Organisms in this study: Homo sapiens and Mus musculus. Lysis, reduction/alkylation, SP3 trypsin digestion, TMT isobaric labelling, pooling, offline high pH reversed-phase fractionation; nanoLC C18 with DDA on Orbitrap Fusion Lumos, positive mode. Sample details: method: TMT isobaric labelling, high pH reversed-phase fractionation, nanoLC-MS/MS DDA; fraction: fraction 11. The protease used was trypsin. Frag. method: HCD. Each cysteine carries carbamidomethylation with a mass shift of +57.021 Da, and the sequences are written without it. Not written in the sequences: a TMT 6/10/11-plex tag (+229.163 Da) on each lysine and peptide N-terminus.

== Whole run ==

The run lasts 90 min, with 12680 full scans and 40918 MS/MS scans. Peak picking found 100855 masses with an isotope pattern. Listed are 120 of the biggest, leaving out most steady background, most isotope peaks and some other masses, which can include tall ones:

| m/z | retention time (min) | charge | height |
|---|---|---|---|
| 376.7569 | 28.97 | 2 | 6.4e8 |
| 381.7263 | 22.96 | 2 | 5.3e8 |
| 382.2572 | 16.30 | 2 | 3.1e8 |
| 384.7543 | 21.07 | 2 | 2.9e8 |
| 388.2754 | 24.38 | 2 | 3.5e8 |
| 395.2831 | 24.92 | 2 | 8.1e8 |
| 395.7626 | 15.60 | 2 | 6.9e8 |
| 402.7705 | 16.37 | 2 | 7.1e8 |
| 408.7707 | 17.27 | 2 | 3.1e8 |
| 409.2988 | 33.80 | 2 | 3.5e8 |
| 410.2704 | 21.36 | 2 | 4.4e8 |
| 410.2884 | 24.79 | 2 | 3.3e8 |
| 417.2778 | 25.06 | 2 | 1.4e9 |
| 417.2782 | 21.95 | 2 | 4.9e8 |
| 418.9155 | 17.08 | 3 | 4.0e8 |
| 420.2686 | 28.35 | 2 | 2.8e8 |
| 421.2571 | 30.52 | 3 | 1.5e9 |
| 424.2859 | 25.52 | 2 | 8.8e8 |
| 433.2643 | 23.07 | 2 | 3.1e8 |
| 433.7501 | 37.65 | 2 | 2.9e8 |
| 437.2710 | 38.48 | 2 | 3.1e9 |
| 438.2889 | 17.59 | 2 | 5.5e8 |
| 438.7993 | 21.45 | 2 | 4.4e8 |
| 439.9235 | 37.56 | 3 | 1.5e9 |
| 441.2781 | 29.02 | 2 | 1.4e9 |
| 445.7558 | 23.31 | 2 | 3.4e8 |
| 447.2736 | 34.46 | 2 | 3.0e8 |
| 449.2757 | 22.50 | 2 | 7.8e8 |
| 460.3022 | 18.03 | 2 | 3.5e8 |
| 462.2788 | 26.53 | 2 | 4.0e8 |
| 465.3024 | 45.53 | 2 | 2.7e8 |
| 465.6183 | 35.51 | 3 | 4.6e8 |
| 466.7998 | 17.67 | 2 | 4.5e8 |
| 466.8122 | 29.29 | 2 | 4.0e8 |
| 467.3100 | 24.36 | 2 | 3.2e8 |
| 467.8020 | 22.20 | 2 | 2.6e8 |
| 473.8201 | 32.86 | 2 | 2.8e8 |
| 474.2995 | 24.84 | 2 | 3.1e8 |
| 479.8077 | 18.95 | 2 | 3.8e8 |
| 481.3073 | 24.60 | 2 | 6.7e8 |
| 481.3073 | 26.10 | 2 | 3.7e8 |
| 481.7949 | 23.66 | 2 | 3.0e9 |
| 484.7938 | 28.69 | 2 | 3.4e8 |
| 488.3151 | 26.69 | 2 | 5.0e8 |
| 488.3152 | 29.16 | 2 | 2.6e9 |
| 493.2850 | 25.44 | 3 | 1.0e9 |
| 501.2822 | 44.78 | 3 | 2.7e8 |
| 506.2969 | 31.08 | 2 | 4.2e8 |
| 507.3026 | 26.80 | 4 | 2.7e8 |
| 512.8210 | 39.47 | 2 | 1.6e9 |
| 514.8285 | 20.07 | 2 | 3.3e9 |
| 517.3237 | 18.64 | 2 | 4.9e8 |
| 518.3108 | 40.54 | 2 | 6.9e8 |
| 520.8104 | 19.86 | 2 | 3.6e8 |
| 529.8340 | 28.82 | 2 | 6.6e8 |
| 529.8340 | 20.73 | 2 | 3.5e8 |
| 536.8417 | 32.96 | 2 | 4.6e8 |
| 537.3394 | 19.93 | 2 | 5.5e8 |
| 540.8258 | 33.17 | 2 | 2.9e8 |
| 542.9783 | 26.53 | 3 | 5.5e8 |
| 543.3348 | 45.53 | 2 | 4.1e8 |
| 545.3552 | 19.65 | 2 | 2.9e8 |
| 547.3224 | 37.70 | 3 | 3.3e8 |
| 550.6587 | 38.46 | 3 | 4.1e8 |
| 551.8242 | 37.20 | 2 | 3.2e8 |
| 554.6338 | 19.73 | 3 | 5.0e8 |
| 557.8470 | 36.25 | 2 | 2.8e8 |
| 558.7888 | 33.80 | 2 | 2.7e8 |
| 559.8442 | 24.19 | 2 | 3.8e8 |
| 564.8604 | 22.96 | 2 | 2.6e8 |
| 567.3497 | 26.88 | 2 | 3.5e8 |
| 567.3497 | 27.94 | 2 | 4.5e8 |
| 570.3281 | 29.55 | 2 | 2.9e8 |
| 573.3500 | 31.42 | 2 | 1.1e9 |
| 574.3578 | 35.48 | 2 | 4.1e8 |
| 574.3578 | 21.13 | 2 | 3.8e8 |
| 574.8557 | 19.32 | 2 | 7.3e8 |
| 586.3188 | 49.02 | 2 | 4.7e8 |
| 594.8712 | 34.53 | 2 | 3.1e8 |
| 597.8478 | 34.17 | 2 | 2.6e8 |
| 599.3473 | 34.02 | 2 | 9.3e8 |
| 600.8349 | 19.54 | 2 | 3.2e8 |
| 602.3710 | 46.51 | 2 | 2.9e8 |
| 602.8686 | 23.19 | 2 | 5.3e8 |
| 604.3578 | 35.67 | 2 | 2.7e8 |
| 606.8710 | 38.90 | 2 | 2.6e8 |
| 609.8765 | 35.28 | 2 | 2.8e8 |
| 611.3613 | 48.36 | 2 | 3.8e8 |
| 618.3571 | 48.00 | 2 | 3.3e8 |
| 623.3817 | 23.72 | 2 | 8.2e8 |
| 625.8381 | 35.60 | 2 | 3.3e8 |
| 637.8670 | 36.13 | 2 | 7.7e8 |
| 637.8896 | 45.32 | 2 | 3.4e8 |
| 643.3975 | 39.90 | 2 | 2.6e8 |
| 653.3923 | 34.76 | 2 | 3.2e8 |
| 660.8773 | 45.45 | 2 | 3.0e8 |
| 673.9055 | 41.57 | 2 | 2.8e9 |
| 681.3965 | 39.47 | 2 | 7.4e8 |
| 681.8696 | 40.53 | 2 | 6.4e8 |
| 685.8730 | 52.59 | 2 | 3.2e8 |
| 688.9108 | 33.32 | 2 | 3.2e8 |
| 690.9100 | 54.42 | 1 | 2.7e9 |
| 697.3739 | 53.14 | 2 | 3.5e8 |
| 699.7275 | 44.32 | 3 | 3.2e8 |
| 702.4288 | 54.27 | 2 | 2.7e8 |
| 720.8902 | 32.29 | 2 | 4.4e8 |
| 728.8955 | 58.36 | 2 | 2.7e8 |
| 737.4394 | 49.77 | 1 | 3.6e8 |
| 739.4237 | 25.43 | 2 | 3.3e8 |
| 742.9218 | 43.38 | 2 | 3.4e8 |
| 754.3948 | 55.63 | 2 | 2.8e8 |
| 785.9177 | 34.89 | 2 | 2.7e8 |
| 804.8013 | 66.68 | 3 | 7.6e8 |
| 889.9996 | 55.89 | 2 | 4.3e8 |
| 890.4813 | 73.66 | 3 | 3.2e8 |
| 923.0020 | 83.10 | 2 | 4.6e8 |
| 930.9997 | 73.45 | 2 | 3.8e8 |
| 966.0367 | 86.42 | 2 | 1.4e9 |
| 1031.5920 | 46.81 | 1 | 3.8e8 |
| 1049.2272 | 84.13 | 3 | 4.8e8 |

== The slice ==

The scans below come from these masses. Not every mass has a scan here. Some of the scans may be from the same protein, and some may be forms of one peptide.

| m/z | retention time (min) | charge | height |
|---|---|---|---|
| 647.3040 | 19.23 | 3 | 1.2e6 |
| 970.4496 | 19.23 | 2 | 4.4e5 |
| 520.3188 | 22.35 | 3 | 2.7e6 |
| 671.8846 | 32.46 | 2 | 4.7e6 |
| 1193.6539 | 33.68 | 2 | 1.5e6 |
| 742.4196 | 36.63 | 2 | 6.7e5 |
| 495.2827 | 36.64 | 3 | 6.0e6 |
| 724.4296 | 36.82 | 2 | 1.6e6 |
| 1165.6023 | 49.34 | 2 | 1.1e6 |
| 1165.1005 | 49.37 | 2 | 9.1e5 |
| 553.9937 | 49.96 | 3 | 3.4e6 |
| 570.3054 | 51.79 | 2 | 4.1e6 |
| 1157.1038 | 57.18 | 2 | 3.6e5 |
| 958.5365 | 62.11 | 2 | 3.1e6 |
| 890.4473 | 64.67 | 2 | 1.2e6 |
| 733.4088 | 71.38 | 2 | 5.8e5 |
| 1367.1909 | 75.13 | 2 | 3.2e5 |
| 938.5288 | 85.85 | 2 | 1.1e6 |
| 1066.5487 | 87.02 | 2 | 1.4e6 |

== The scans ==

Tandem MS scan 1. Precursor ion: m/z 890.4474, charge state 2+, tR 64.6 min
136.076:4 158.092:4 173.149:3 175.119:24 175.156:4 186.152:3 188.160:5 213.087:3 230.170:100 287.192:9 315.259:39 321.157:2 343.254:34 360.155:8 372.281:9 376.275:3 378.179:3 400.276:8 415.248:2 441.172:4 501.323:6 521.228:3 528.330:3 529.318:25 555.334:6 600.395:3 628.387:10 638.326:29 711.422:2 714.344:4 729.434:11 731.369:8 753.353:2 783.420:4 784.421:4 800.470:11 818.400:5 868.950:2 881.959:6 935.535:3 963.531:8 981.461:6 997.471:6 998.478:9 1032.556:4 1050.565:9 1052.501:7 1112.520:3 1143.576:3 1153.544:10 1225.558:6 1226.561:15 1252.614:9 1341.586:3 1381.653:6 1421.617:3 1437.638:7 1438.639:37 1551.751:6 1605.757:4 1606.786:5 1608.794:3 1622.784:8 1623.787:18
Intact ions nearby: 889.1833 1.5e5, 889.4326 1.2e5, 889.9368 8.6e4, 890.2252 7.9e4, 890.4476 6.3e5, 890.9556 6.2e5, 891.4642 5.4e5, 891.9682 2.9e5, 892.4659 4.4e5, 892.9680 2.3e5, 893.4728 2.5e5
Leading candidate: IPDNNPFDATAGYR (0.90)
Peak assignments: Y immonium at 136.076, y1-NH3+ at 158.092, y1+ at 175.119, whole tag at 230.170, a1+ at 315.259, y2-NH3+ at 321.157, b1+ at 343.254, int(PFD) at 360.155, y3-NH3+ at 378.179, int(PDNN) at 441.172, b3+ at 555.334, y6+ at 638.326, y7+ at 753.353, b5+ at 783.420, y9+ at 997.471, y11+ at 1225.558, y13+ at 1437.638

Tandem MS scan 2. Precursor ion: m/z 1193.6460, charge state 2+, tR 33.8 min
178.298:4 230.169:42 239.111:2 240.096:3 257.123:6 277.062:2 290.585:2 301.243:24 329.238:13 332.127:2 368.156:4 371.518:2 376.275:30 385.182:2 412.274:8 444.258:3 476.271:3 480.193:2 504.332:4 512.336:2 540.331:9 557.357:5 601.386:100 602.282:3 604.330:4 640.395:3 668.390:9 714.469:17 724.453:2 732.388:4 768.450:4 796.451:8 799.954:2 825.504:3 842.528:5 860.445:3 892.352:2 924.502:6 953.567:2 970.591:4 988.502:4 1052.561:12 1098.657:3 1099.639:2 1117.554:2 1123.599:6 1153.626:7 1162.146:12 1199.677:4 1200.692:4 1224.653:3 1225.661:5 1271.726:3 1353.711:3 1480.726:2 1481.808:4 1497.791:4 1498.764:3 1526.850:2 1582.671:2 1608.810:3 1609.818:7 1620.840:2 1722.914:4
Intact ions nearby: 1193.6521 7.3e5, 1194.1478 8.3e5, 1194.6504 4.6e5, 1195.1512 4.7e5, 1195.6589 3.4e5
Leading candidate: VM(+15.99)QQQQQATQQQLPQK (0.99)
Peak assignments: whole tag at 230.169, int(QQ) at 257.123, a1+ at 301.243, b1+ at 329.238, y1+ at 376.275, int(QQQ) at 385.182, b2-CH4SO+ at 412.274, b2+ at 476.271, y2+ at 504.332, b3-CH4SO+ at 540.331, y3+ at 601.386, b3+ at 604.330, b4-CH4SO+ at 668.390, y4+ at 714.469, b4+ at 732.388, b5-CH4SO+ at 796.451, y5-NH3+ at 825.504, y5+ at 842.528, b5+ at 860.445, b6-CH4SO+ at 924.502, y6-NH3+ at 953.567, y6+ at 970.591, b6+ at 988.502, b7-CH4SO+ at 1052.561, y7+ at 1098.657, b8-CH4SO+ at 1123.599, y8+ at 1199.677, b9-CH4SO+ at 1224.653, b9-CH4SO+ iso1 at 1225.661, y11+ at 1526.850

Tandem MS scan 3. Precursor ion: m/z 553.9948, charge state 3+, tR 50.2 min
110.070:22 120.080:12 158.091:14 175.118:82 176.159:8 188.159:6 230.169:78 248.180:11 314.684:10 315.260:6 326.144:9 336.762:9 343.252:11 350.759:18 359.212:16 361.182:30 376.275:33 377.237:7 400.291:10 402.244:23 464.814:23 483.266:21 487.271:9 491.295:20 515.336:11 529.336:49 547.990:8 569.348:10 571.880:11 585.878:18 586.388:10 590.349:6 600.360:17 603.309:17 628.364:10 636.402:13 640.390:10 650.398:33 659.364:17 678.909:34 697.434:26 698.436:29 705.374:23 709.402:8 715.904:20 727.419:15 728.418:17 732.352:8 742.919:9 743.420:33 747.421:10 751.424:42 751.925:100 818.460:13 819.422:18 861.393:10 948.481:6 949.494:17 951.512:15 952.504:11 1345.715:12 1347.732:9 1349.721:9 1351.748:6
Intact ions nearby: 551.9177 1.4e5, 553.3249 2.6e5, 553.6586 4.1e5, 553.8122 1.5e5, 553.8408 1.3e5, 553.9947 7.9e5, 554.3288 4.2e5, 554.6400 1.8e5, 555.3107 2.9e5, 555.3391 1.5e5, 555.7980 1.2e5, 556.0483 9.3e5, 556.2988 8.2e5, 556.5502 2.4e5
Leading candidate: LKVEELEGER (0.99)
Peak assignments: y1-NH3+ at 158.091, y1+ at 175.118, whole tag at 230.169, a1+ at 315.260, b1+ at 343.252, b2++ at 350.759, y3+ at 361.182, b3++ at 400.291, b4++ at 464.814, b5++ at 529.336, precursor-H2O+++ at 547.990, b6++ at 585.878, y5+ at 603.309, b7++ at 650.398, y9++ at 659.364, b8++ at 678.909, y6+ at 732.352, y7+ at 861.393
Probable second peptide in the scan: EPLASPHPAQLLR [z=3] - b3+ at 569.348, b4+ at 640.390, y6+ at 697.434, b5+ at 727.419

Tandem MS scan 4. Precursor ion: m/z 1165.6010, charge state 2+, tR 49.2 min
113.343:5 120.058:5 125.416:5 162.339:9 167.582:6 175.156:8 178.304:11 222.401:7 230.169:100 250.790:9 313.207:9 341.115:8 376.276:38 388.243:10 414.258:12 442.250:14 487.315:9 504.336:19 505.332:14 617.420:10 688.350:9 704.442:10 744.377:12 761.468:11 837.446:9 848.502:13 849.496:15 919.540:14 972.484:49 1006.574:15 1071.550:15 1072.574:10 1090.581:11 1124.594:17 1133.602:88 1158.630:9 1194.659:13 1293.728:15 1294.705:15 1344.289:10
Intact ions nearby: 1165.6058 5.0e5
Leading candidate: M(+15.99)EGTSGLDVSTSASGSLQK as its M+1 isotope (0.99)
Peak assignments: whole tag at 230.169, y1+ at 376.276, b2-CH4SO+ at 442.250, y2-NH3+ at 487.315, y2+ at 504.336, y3+ at 617.420, y4+ at 704.442, b6-CH4SO+ at 744.377, y5+ at 761.468, y6+ at 848.502, y7+ at 919.540, b8-CH4SO+ at 972.484, y8+ at 1006.574, b9-CH4SO+ at 1071.550, y9-NH3+ at 1090.581, y10+ at 1194.659, y11+ at 1293.728

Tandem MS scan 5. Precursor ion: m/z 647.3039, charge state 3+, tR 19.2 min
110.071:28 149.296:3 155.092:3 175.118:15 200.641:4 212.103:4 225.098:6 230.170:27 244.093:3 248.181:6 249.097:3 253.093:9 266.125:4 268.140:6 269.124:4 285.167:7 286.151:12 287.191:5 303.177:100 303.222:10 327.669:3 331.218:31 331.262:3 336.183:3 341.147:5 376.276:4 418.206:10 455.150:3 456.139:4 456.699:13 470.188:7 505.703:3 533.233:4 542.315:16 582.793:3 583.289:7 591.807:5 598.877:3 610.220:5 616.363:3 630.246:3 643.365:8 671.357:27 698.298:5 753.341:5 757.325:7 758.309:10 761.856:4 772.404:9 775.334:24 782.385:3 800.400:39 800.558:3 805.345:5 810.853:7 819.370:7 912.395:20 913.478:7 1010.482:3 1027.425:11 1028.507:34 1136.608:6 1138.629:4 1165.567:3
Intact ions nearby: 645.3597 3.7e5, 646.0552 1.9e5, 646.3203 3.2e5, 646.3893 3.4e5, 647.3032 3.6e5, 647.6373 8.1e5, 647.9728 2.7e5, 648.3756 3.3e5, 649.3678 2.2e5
Leading candidate: TPNEEIDHQNDDQR (0.99)
Peak assignments: H immonium at 110.071, y1+ at 175.118, int(PN) at 212.103, int(DH-CO) at 225.098, whole tag at 230.170, int(NE) at 244.093, int(DH) at 253.093, int(HQ) at 266.125, y2-H2O+ at 285.167, y2-NH3+ at 286.151, y2+ at 303.177, a1+ at 303.222, b1+ at 331.218, int(PNE) at 341.147, y3+ at 418.206, y7++ at 456.699, int(PNEE) at 470.188, y8-NH3++ at 505.703, y4+ at 533.233, b3+ at 542.315, b8++ at 583.289, y5-NH3+ at 630.246, a4+ at 643.365, b4+ at 671.357, int(PNEEID) at 698.298, b11-NH3++ at 753.341, y6-H2O+ at 757.325, y6-NH3+ at 758.309, b11++ at 761.856, a5+ at 772.404, y6+ at 775.334, b5-H2O+ at 782.385, b5+ at 800.400, y13++ at 805.345, b12-NH3++ at 810.853, b12++ at 819.370, y7+ at 912.395, b6+ at 913.478, y8+ at 1027.425, b7+ at 1028.507, b8+ at 1165.567

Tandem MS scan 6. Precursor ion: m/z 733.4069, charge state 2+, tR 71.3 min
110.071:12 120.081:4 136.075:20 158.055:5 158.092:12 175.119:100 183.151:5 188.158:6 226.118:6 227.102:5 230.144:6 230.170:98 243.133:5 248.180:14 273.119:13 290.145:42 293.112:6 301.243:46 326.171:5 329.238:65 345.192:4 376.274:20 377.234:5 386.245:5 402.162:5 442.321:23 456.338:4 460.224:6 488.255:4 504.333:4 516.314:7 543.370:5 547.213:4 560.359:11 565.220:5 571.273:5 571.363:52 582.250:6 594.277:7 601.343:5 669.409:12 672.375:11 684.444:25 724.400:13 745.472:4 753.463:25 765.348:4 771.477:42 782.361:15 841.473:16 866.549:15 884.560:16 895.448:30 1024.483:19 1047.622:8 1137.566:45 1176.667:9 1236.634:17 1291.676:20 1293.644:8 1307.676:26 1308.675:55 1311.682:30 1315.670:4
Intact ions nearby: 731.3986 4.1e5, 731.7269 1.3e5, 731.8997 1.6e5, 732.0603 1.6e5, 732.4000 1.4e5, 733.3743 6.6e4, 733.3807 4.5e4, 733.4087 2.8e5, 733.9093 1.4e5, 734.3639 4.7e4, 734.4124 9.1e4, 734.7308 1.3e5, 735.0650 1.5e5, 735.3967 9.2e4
Leading candidate: VIEISIYEDR (0.99)
Peak assignments: Y immonium at 136.075, y1-NH3+ at 158.092, y1+ at 175.119, whole tag at 230.170, int(IE) at 243.133, y2-NH3+ at 273.119, y2+ at 290.145, int(YE) at 293.112, a1+ at 301.243, b1+ at 329.238, y3-NH3+ at 402.162, b2+ at 442.321, a3+ at 543.370, y4-NH3+ at 565.220, b3+ at 571.363, y4+ at 582.250, b4+ at 684.444, precursor-H2O++ at 724.400, b5-H2O+ at 753.463, y6-NH3+ at 765.348, b5+ at 771.477, y6+ at 782.361, b6-H2O+ at 866.549, b6+ at 884.560, y7+ at 895.448, y8+ at 1024.483, b7+ at 1047.622, y9+ at 1137.566, b8+ at 1176.667, b9+ at 1291.676

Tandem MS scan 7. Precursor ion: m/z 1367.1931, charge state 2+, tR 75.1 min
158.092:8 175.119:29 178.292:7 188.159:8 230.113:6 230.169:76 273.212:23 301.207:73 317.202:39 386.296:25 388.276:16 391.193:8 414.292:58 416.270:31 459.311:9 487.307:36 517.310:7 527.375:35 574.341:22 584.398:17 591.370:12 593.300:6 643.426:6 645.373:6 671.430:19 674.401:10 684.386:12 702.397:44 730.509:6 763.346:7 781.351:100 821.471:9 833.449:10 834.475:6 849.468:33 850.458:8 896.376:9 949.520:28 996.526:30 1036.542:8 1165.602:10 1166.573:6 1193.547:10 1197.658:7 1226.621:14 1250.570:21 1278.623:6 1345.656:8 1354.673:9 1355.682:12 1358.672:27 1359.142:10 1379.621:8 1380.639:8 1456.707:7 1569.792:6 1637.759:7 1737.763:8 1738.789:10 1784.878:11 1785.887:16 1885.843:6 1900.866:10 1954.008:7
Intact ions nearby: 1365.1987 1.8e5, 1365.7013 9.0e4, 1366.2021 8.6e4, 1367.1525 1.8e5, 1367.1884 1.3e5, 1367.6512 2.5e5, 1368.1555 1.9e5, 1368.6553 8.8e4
Leading candidate: AILGSYDSELTQTEYSTQLTQR (0.99)
Peak assignments: y1-NH3+ at 158.092, y1+ at 175.119, whole tag at 230.169, a1+ at 273.212, b1+ at 301.207, a2+ at 386.296, b2+ at 414.292, y4+ at 517.310, b3+ at 527.375, b4+ at 584.398, y5+ at 645.373, b5+ at 671.430, y7+ at 833.449, b7+ at 949.520, y8+ at 996.526, b8+ at 1036.542, b9+ at 1165.602, y10+ at 1226.621, y11+ at 1354.673, y11+ iso1 at 1355.682, precursor-NH3++ at 1358.672, y15+ at 1784.878, y15+ iso1 at 1785.887

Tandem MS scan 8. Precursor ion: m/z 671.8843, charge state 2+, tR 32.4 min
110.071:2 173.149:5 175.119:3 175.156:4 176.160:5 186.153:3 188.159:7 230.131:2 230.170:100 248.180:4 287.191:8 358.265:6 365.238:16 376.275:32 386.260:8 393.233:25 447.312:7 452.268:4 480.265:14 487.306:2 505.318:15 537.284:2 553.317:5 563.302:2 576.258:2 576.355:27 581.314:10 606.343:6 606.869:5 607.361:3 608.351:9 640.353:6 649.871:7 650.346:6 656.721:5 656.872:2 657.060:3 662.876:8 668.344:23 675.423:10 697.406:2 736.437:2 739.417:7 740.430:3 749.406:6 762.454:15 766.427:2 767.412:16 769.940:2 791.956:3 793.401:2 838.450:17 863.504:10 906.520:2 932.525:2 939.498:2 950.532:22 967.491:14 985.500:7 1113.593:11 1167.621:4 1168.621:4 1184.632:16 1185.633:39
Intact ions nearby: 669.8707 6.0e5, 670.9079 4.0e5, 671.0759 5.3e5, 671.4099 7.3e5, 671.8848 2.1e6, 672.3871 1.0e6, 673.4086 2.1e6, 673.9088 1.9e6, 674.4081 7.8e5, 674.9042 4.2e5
Leading candidate: YSTSVAEK (0.99)
Peak assignments: whole tag at 230.170, y1-H2O+ at 358.265, a1+ at 365.238, y1+ at 376.275, b1+ at 393.233, a2+ at 452.268, b2+ at 480.265, y2-H2O+ at 487.306, y2+ at 505.318, a3+ at 553.317, b3-H2O+ at 563.302, y3+ at 576.355, b3+ at 581.314, a4+ at 640.353, precursor-H2O++ at 662.876, b4+ at 668.344, y4+ at 675.423, a5+ at 739.417, b5-H2O+ at 749.406, y5+ at 762.454, b5+ at 767.412, b6+ at 838.450, y6+ at 863.504, y7-H2O+ at 932.525, a7+ at 939.498, y7+ at 950.532, b7+ at 967.491

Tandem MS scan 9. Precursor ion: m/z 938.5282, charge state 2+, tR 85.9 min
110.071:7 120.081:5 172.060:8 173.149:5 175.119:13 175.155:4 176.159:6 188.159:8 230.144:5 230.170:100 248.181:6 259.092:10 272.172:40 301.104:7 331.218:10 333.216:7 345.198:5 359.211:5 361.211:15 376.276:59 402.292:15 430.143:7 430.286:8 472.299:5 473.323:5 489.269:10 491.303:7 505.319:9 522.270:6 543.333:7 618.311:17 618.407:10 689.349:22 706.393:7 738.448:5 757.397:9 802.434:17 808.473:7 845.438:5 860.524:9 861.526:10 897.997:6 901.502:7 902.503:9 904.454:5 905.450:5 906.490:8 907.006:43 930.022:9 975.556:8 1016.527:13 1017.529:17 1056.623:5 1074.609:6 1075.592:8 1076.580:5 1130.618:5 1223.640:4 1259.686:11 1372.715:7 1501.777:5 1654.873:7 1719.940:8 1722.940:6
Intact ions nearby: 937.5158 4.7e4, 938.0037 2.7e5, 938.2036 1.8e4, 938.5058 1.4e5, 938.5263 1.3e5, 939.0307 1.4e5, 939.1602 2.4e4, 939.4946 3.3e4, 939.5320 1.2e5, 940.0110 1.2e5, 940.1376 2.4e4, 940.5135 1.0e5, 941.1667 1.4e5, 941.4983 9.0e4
Leading candidate: MQEALVDLELEK (0.99)
Peak assignments: whole tag at 230.170, a1+ at 333.216, b1+ at 361.211, y1+ at 376.276, b2+ at 489.269, y2+ at 505.319, b3+ at 618.311, y3+ at 618.407, b4+ at 689.349, b5+ at 802.434, y5+ at 860.524, y5+ iso1 at 861.526, b6+ at 901.502, precursor-NH3++ at 930.022, y6+ at 975.556, b7+ at 1016.527, y7-H2O+ at 1056.623

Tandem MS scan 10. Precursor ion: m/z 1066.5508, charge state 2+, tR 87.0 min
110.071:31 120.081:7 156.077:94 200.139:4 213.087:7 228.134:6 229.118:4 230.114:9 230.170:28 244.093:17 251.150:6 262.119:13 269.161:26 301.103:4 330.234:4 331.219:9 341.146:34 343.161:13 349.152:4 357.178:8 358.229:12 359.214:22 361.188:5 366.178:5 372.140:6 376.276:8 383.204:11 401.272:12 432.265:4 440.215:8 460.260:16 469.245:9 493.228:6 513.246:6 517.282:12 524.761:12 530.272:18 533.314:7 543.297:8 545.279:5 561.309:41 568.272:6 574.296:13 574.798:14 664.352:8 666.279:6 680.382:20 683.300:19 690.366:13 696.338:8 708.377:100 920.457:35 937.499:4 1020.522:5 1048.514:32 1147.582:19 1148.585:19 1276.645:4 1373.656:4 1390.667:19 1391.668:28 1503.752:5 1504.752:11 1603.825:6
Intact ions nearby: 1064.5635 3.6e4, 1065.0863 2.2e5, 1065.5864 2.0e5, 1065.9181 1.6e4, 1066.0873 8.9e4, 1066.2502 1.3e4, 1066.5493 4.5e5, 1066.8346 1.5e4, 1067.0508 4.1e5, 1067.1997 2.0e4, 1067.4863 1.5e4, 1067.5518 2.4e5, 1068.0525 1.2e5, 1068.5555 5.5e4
Leading candidate: ETTFPDQVQDLVFNLH (0.99)
Peak assignments: H immonium at 110.071, F immonium at 120.081, y1+ at 156.077, int(QV-CO) at 200.139, int(PD) at 213.087, int(QV) at 228.134, int(DL) at 229.118, whole tag at 230.170, int(DQ) at 244.093, y2-H2O+ at 251.150, int(FN) at 262.119, y2+ at 269.161, a1+ at 331.219, int(PDQ) at 341.146, int(DQV) at 343.161, int(QDL) at 357.178, b1+ at 359.214, int(VFN) at 361.188, y3-NH3+ at 366.178, y3+ at 383.204, a2+ at 432.265, int(PDQV) at 440.215, b2+ at 460.260, y4-NH3+ at 513.246, y4+ at 530.272, a3+ at 533.314, b3-H2O+ at 543.297, b3+ at 561.309, int(PDQVQ) at 568.272, a4+ at 680.382, int(PDQVQD) at 683.300, b4-H2O+ at 690.366, b4+ at 708.377, b6+ at 920.457, a7+ at 1020.522, b7+ at 1048.514, b8+ at 1147.582, b8+ iso1 at 1148.585, b10+ at 1390.667, b10+ iso1 at 1391.668, b11+ at 1503.752

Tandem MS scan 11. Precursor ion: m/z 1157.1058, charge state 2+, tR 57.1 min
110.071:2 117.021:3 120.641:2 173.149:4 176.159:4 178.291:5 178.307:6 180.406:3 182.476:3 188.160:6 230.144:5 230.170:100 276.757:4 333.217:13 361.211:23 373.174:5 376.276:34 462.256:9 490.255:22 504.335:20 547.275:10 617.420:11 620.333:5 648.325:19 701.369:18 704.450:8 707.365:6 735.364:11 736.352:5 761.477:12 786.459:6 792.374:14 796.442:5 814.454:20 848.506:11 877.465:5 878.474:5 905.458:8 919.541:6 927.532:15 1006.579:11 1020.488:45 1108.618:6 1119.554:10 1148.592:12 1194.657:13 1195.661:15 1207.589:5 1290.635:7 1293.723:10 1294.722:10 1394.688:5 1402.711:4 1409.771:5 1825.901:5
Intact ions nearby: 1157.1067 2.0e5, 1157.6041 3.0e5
Leading candidate: MEGTSGLDVSTSASGSLQK (0.99)
Peak assignments: whole tag at 230.170, a1+ at 333.217, b1+ at 361.211, int(SGLD) at 373.174, y1+ at 376.276, a2+ at 462.256, b2+ at 490.255, y2+ at 504.335, b3+ at 547.275, y3+ at 617.420, b4+ at 648.325, y4+ at 704.450, a5+ at 707.365, b5+ at 735.364, y5+ at 761.477, b6+ at 792.374, y6+ at 848.506, a7+ at 877.465, a7+ iso1 at 878.474, b7+ at 905.458, y7+ at 919.541, y8+ at 1006.579, b8+ at 1020.488, b9+ at 1119.554, precursor-NH3++ at 1148.592, y10+ at 1194.657, y10+ iso1 at 1195.661, y11+ at 1293.723, y11+ iso1 at 1294.722

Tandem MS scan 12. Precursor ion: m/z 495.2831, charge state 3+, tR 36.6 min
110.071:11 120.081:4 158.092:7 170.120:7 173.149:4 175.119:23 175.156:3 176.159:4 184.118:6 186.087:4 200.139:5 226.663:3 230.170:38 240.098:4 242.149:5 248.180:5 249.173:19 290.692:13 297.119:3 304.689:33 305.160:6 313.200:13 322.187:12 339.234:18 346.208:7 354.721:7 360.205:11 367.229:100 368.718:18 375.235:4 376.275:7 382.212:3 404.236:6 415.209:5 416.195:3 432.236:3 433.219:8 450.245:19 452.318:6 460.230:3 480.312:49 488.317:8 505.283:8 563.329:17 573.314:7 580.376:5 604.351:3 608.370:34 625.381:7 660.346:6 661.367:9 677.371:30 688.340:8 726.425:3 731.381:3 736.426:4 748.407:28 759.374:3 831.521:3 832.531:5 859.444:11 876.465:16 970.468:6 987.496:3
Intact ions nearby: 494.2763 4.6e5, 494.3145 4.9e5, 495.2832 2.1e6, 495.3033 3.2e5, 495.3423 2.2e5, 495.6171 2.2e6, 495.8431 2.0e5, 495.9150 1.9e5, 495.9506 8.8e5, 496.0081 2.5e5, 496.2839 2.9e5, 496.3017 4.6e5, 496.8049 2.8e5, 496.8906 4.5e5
Leading candidate: SSTVGPTHLLSR (0.90)
Peak assignments: H immonium at 110.071, y1-NH3+ at 158.092, y1+ at 175.119, whole tag at 230.170, y3+ at 375.235, b2+ at 404.236, y8-NH3++ at 432.236, y4+ at 488.317, b3+ at 505.283, b4+ at 604.351, y5+ at 625.381, b5+ at 661.367, y6+ at 726.425

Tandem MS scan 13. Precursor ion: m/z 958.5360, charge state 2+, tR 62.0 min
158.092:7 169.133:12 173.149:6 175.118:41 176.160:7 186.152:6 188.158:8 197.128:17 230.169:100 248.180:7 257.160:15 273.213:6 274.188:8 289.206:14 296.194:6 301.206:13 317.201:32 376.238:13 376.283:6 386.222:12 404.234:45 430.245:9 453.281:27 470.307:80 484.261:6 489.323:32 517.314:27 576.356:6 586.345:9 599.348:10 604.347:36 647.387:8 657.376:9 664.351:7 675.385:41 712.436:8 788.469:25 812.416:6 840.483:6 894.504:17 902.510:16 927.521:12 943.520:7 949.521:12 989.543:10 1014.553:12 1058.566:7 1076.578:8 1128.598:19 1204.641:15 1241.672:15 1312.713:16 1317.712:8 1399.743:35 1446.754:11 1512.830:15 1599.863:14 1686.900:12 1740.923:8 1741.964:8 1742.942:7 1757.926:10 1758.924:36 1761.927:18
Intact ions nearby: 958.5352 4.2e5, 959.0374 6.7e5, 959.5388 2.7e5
Leading candidate: SSISALNSSQLEPVVR (0.99)
Peak assignments: y1-NH3+ at 158.092, int(PV-CO) at 169.133, y1+ at 175.118, int(PV) at 197.128, whole tag at 230.169, y2-NH3+ at 257.160, y2+ at 274.188, a1+ at 289.206, int(PVV) at 296.194, b1+ at 317.201, a2+ at 376.238, b2-H2O+ at 386.222, b2+ at 404.234, y4-NH3+ at 453.281, y4+ at 470.307, a3+ at 489.323, b3+ at 517.314, a4+ at 576.356, b4-H2O+ at 586.345, y5+ at 599.348, b4+ at 604.347, a5+ at 647.387, b5-H2O+ at 657.376, b5+ at 675.385, y6+ at 712.436, b6+ at 788.469, y7+ at 840.483, b7+ at 902.510, y8+ at 927.521, precursor-H2O++ at 949.521, b8+ at 989.543, y9+ at 1014.553, b9-H2O+ at 1058.566, b9+ at 1076.578, y10+ at 1128.598, b10+ at 1204.641, y11+ at 1241.672, y12+ at 1312.713, b11+ at 1317.712, y13+ at 1399.743, b12+ at 1446.754, y14+ at 1512.830, y15+ at 1599.863, b15+ at 1741.964

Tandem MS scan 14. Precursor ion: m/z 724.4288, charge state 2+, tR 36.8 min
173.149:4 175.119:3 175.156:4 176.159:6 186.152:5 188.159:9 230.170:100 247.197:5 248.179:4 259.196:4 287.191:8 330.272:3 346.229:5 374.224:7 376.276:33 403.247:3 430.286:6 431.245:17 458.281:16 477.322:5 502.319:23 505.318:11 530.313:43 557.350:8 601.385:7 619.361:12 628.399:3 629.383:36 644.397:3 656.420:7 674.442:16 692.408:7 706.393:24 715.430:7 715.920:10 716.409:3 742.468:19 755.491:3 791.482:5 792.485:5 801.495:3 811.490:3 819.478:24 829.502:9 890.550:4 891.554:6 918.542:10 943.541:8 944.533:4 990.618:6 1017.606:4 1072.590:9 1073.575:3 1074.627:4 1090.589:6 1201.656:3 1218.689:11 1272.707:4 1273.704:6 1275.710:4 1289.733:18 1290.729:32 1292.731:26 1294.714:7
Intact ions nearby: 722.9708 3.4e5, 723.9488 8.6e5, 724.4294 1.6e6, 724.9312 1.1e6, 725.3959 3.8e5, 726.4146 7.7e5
Leading candidate: GSGVVLSNEK (0.99)
Peak assignments: whole tag at 230.170, a1+ at 259.196, b1+ at 287.191, a2+ at 346.229, b2+ at 374.224, y1+ at 376.276, a3+ at 403.247, b3+ at 431.245, a4+ at 502.319, y2+ at 505.318, b4+ at 530.313, a5+ at 601.385, y3+ at 619.361, b5+ at 629.383, y4+ at 706.393, precursor-H2O++ at 715.430, precursor-NH3++ at 715.920, b6+ at 742.468, b7-H2O+ at 811.490, y5+ at 819.478, b7+ at 829.502, y6+ at 918.542, b8+ at 943.541, y7+ at 1017.606, b9+ at 1072.590, y8+ at 1074.627

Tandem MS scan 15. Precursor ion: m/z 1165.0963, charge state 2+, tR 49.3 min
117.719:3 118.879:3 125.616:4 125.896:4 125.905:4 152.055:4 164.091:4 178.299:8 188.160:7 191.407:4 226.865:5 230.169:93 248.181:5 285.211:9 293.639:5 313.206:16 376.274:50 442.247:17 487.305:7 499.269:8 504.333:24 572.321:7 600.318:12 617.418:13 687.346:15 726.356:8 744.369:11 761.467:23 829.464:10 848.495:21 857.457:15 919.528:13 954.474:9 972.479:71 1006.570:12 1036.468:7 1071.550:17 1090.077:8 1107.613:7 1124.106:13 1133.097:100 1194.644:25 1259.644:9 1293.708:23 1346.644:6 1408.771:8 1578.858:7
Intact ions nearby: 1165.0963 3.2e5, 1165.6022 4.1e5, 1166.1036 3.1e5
Against scan 11, the neutral mass is about 15.98 Da heavier. Shared peaks include scan 11's y2+, y3+, y5+, y6+, y7+, y8+, y10+ and y11+. Moved by the same mass: that scan's b8+ to 1036.468.
Leading candidate: M(+15.99)EGTSGLDVSTSASGSLQK (0.99)
Peak assignments: whole tag at 230.169, y1+ at 376.274, b2-CH4SO+ at 442.247, y2-NH3+ at 487.305, b3-CH4SO+ at 499.269, y2+ at 504.333, b4-CH4SO+ at 600.318, y3+ at 617.418, b5-CH4SO+ at 687.346, b6-CH4SO+ at 744.369, y5+ at 761.467, y6+ at 848.495, b7-CH4SO+ at 857.457, y7+ at 919.528, b8-CH4SO+ at 972.479, y8+ at 1006.570, b8+ at 1036.468, b9-CH4SO+ at 1071.550, y9+ at 1107.613, precursor-CH4SO++ at 1133.097, y10+ at 1194.644, y11+ at 1293.708, y12+ at 1408.771, y14+ at 1578.858

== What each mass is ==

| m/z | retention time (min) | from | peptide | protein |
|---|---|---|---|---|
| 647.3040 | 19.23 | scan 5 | TPNEEIDHQNDDQR | Dock7 |
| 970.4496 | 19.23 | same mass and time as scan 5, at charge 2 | TPNEEIDHQNDDQR | Dock7 |
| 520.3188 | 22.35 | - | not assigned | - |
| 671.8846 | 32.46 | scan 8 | YSTSVAEK | Rab11fip2 |
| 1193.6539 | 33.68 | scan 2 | VM(+15.99)QQQQQATQQQLPQK | Sf3a1 |
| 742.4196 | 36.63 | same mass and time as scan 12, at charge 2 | SSTVGPTHLLSR | Rab11fip2 |
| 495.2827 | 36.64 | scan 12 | SSTVGPTHLLSR | Rab11fip2 |
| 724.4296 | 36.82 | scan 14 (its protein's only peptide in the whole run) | GSGVVLSNEK | Kirrel3 (rests on one peptide) |
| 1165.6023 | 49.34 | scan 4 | M(+15.99)EGTSGLDVSTSASGSLQK as its M+1 isotope | Mad1l1 |
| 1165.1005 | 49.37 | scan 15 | M(+15.99)EGTSGLDVSTSASGSLQK | Mad1l1 |
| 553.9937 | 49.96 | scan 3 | LKVEELEGER | Mad1l1 |
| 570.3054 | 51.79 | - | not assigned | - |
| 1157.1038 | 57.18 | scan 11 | MEGTSGLDVSTSASGSLQK | Mad1l1 |
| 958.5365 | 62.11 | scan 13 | SSISALNSSQLEPVVR | Dock7 |
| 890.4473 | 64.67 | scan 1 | IPDNNPFDATAGYR | Rab11fip2 |
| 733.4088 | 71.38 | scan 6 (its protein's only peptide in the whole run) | VIEISIYEDR | GOLGA7B (rests on one peptide) |
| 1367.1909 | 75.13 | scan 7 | AILGSYDSELTQTEYSTQLTQR | Mad1l1 |
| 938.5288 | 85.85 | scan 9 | MQEALVDLELEK | Mad1l1 |
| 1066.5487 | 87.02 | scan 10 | ETTFPDQVQDLVFNLH | Dock7 |

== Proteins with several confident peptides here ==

- Scans 1, 8 and 12: 3 peptides of Rab11 family-interacting protein 2 (Rab11fip2, G3XA57). These scans cover residues 47-54, 243-254 and 436-449 of its 512 residues.
- Scans 3, 4, 7, 9, 11 and 15: 4 peptides of Mitotic spindle assembly checkpoint protein MAD1 (Mad1l1, Q9WTX8). These scans cover residues 25-43, 296-307, 413-434 and 503-512 of its 717 residues.
- Scans 5, 10 and 13: 3 peptides of Dedicator of cytokinesis protein 7 (Dock7, Q8R1A4). These scans cover residues 214-227, 772-787 and 1625-1640 of its 2130 residues.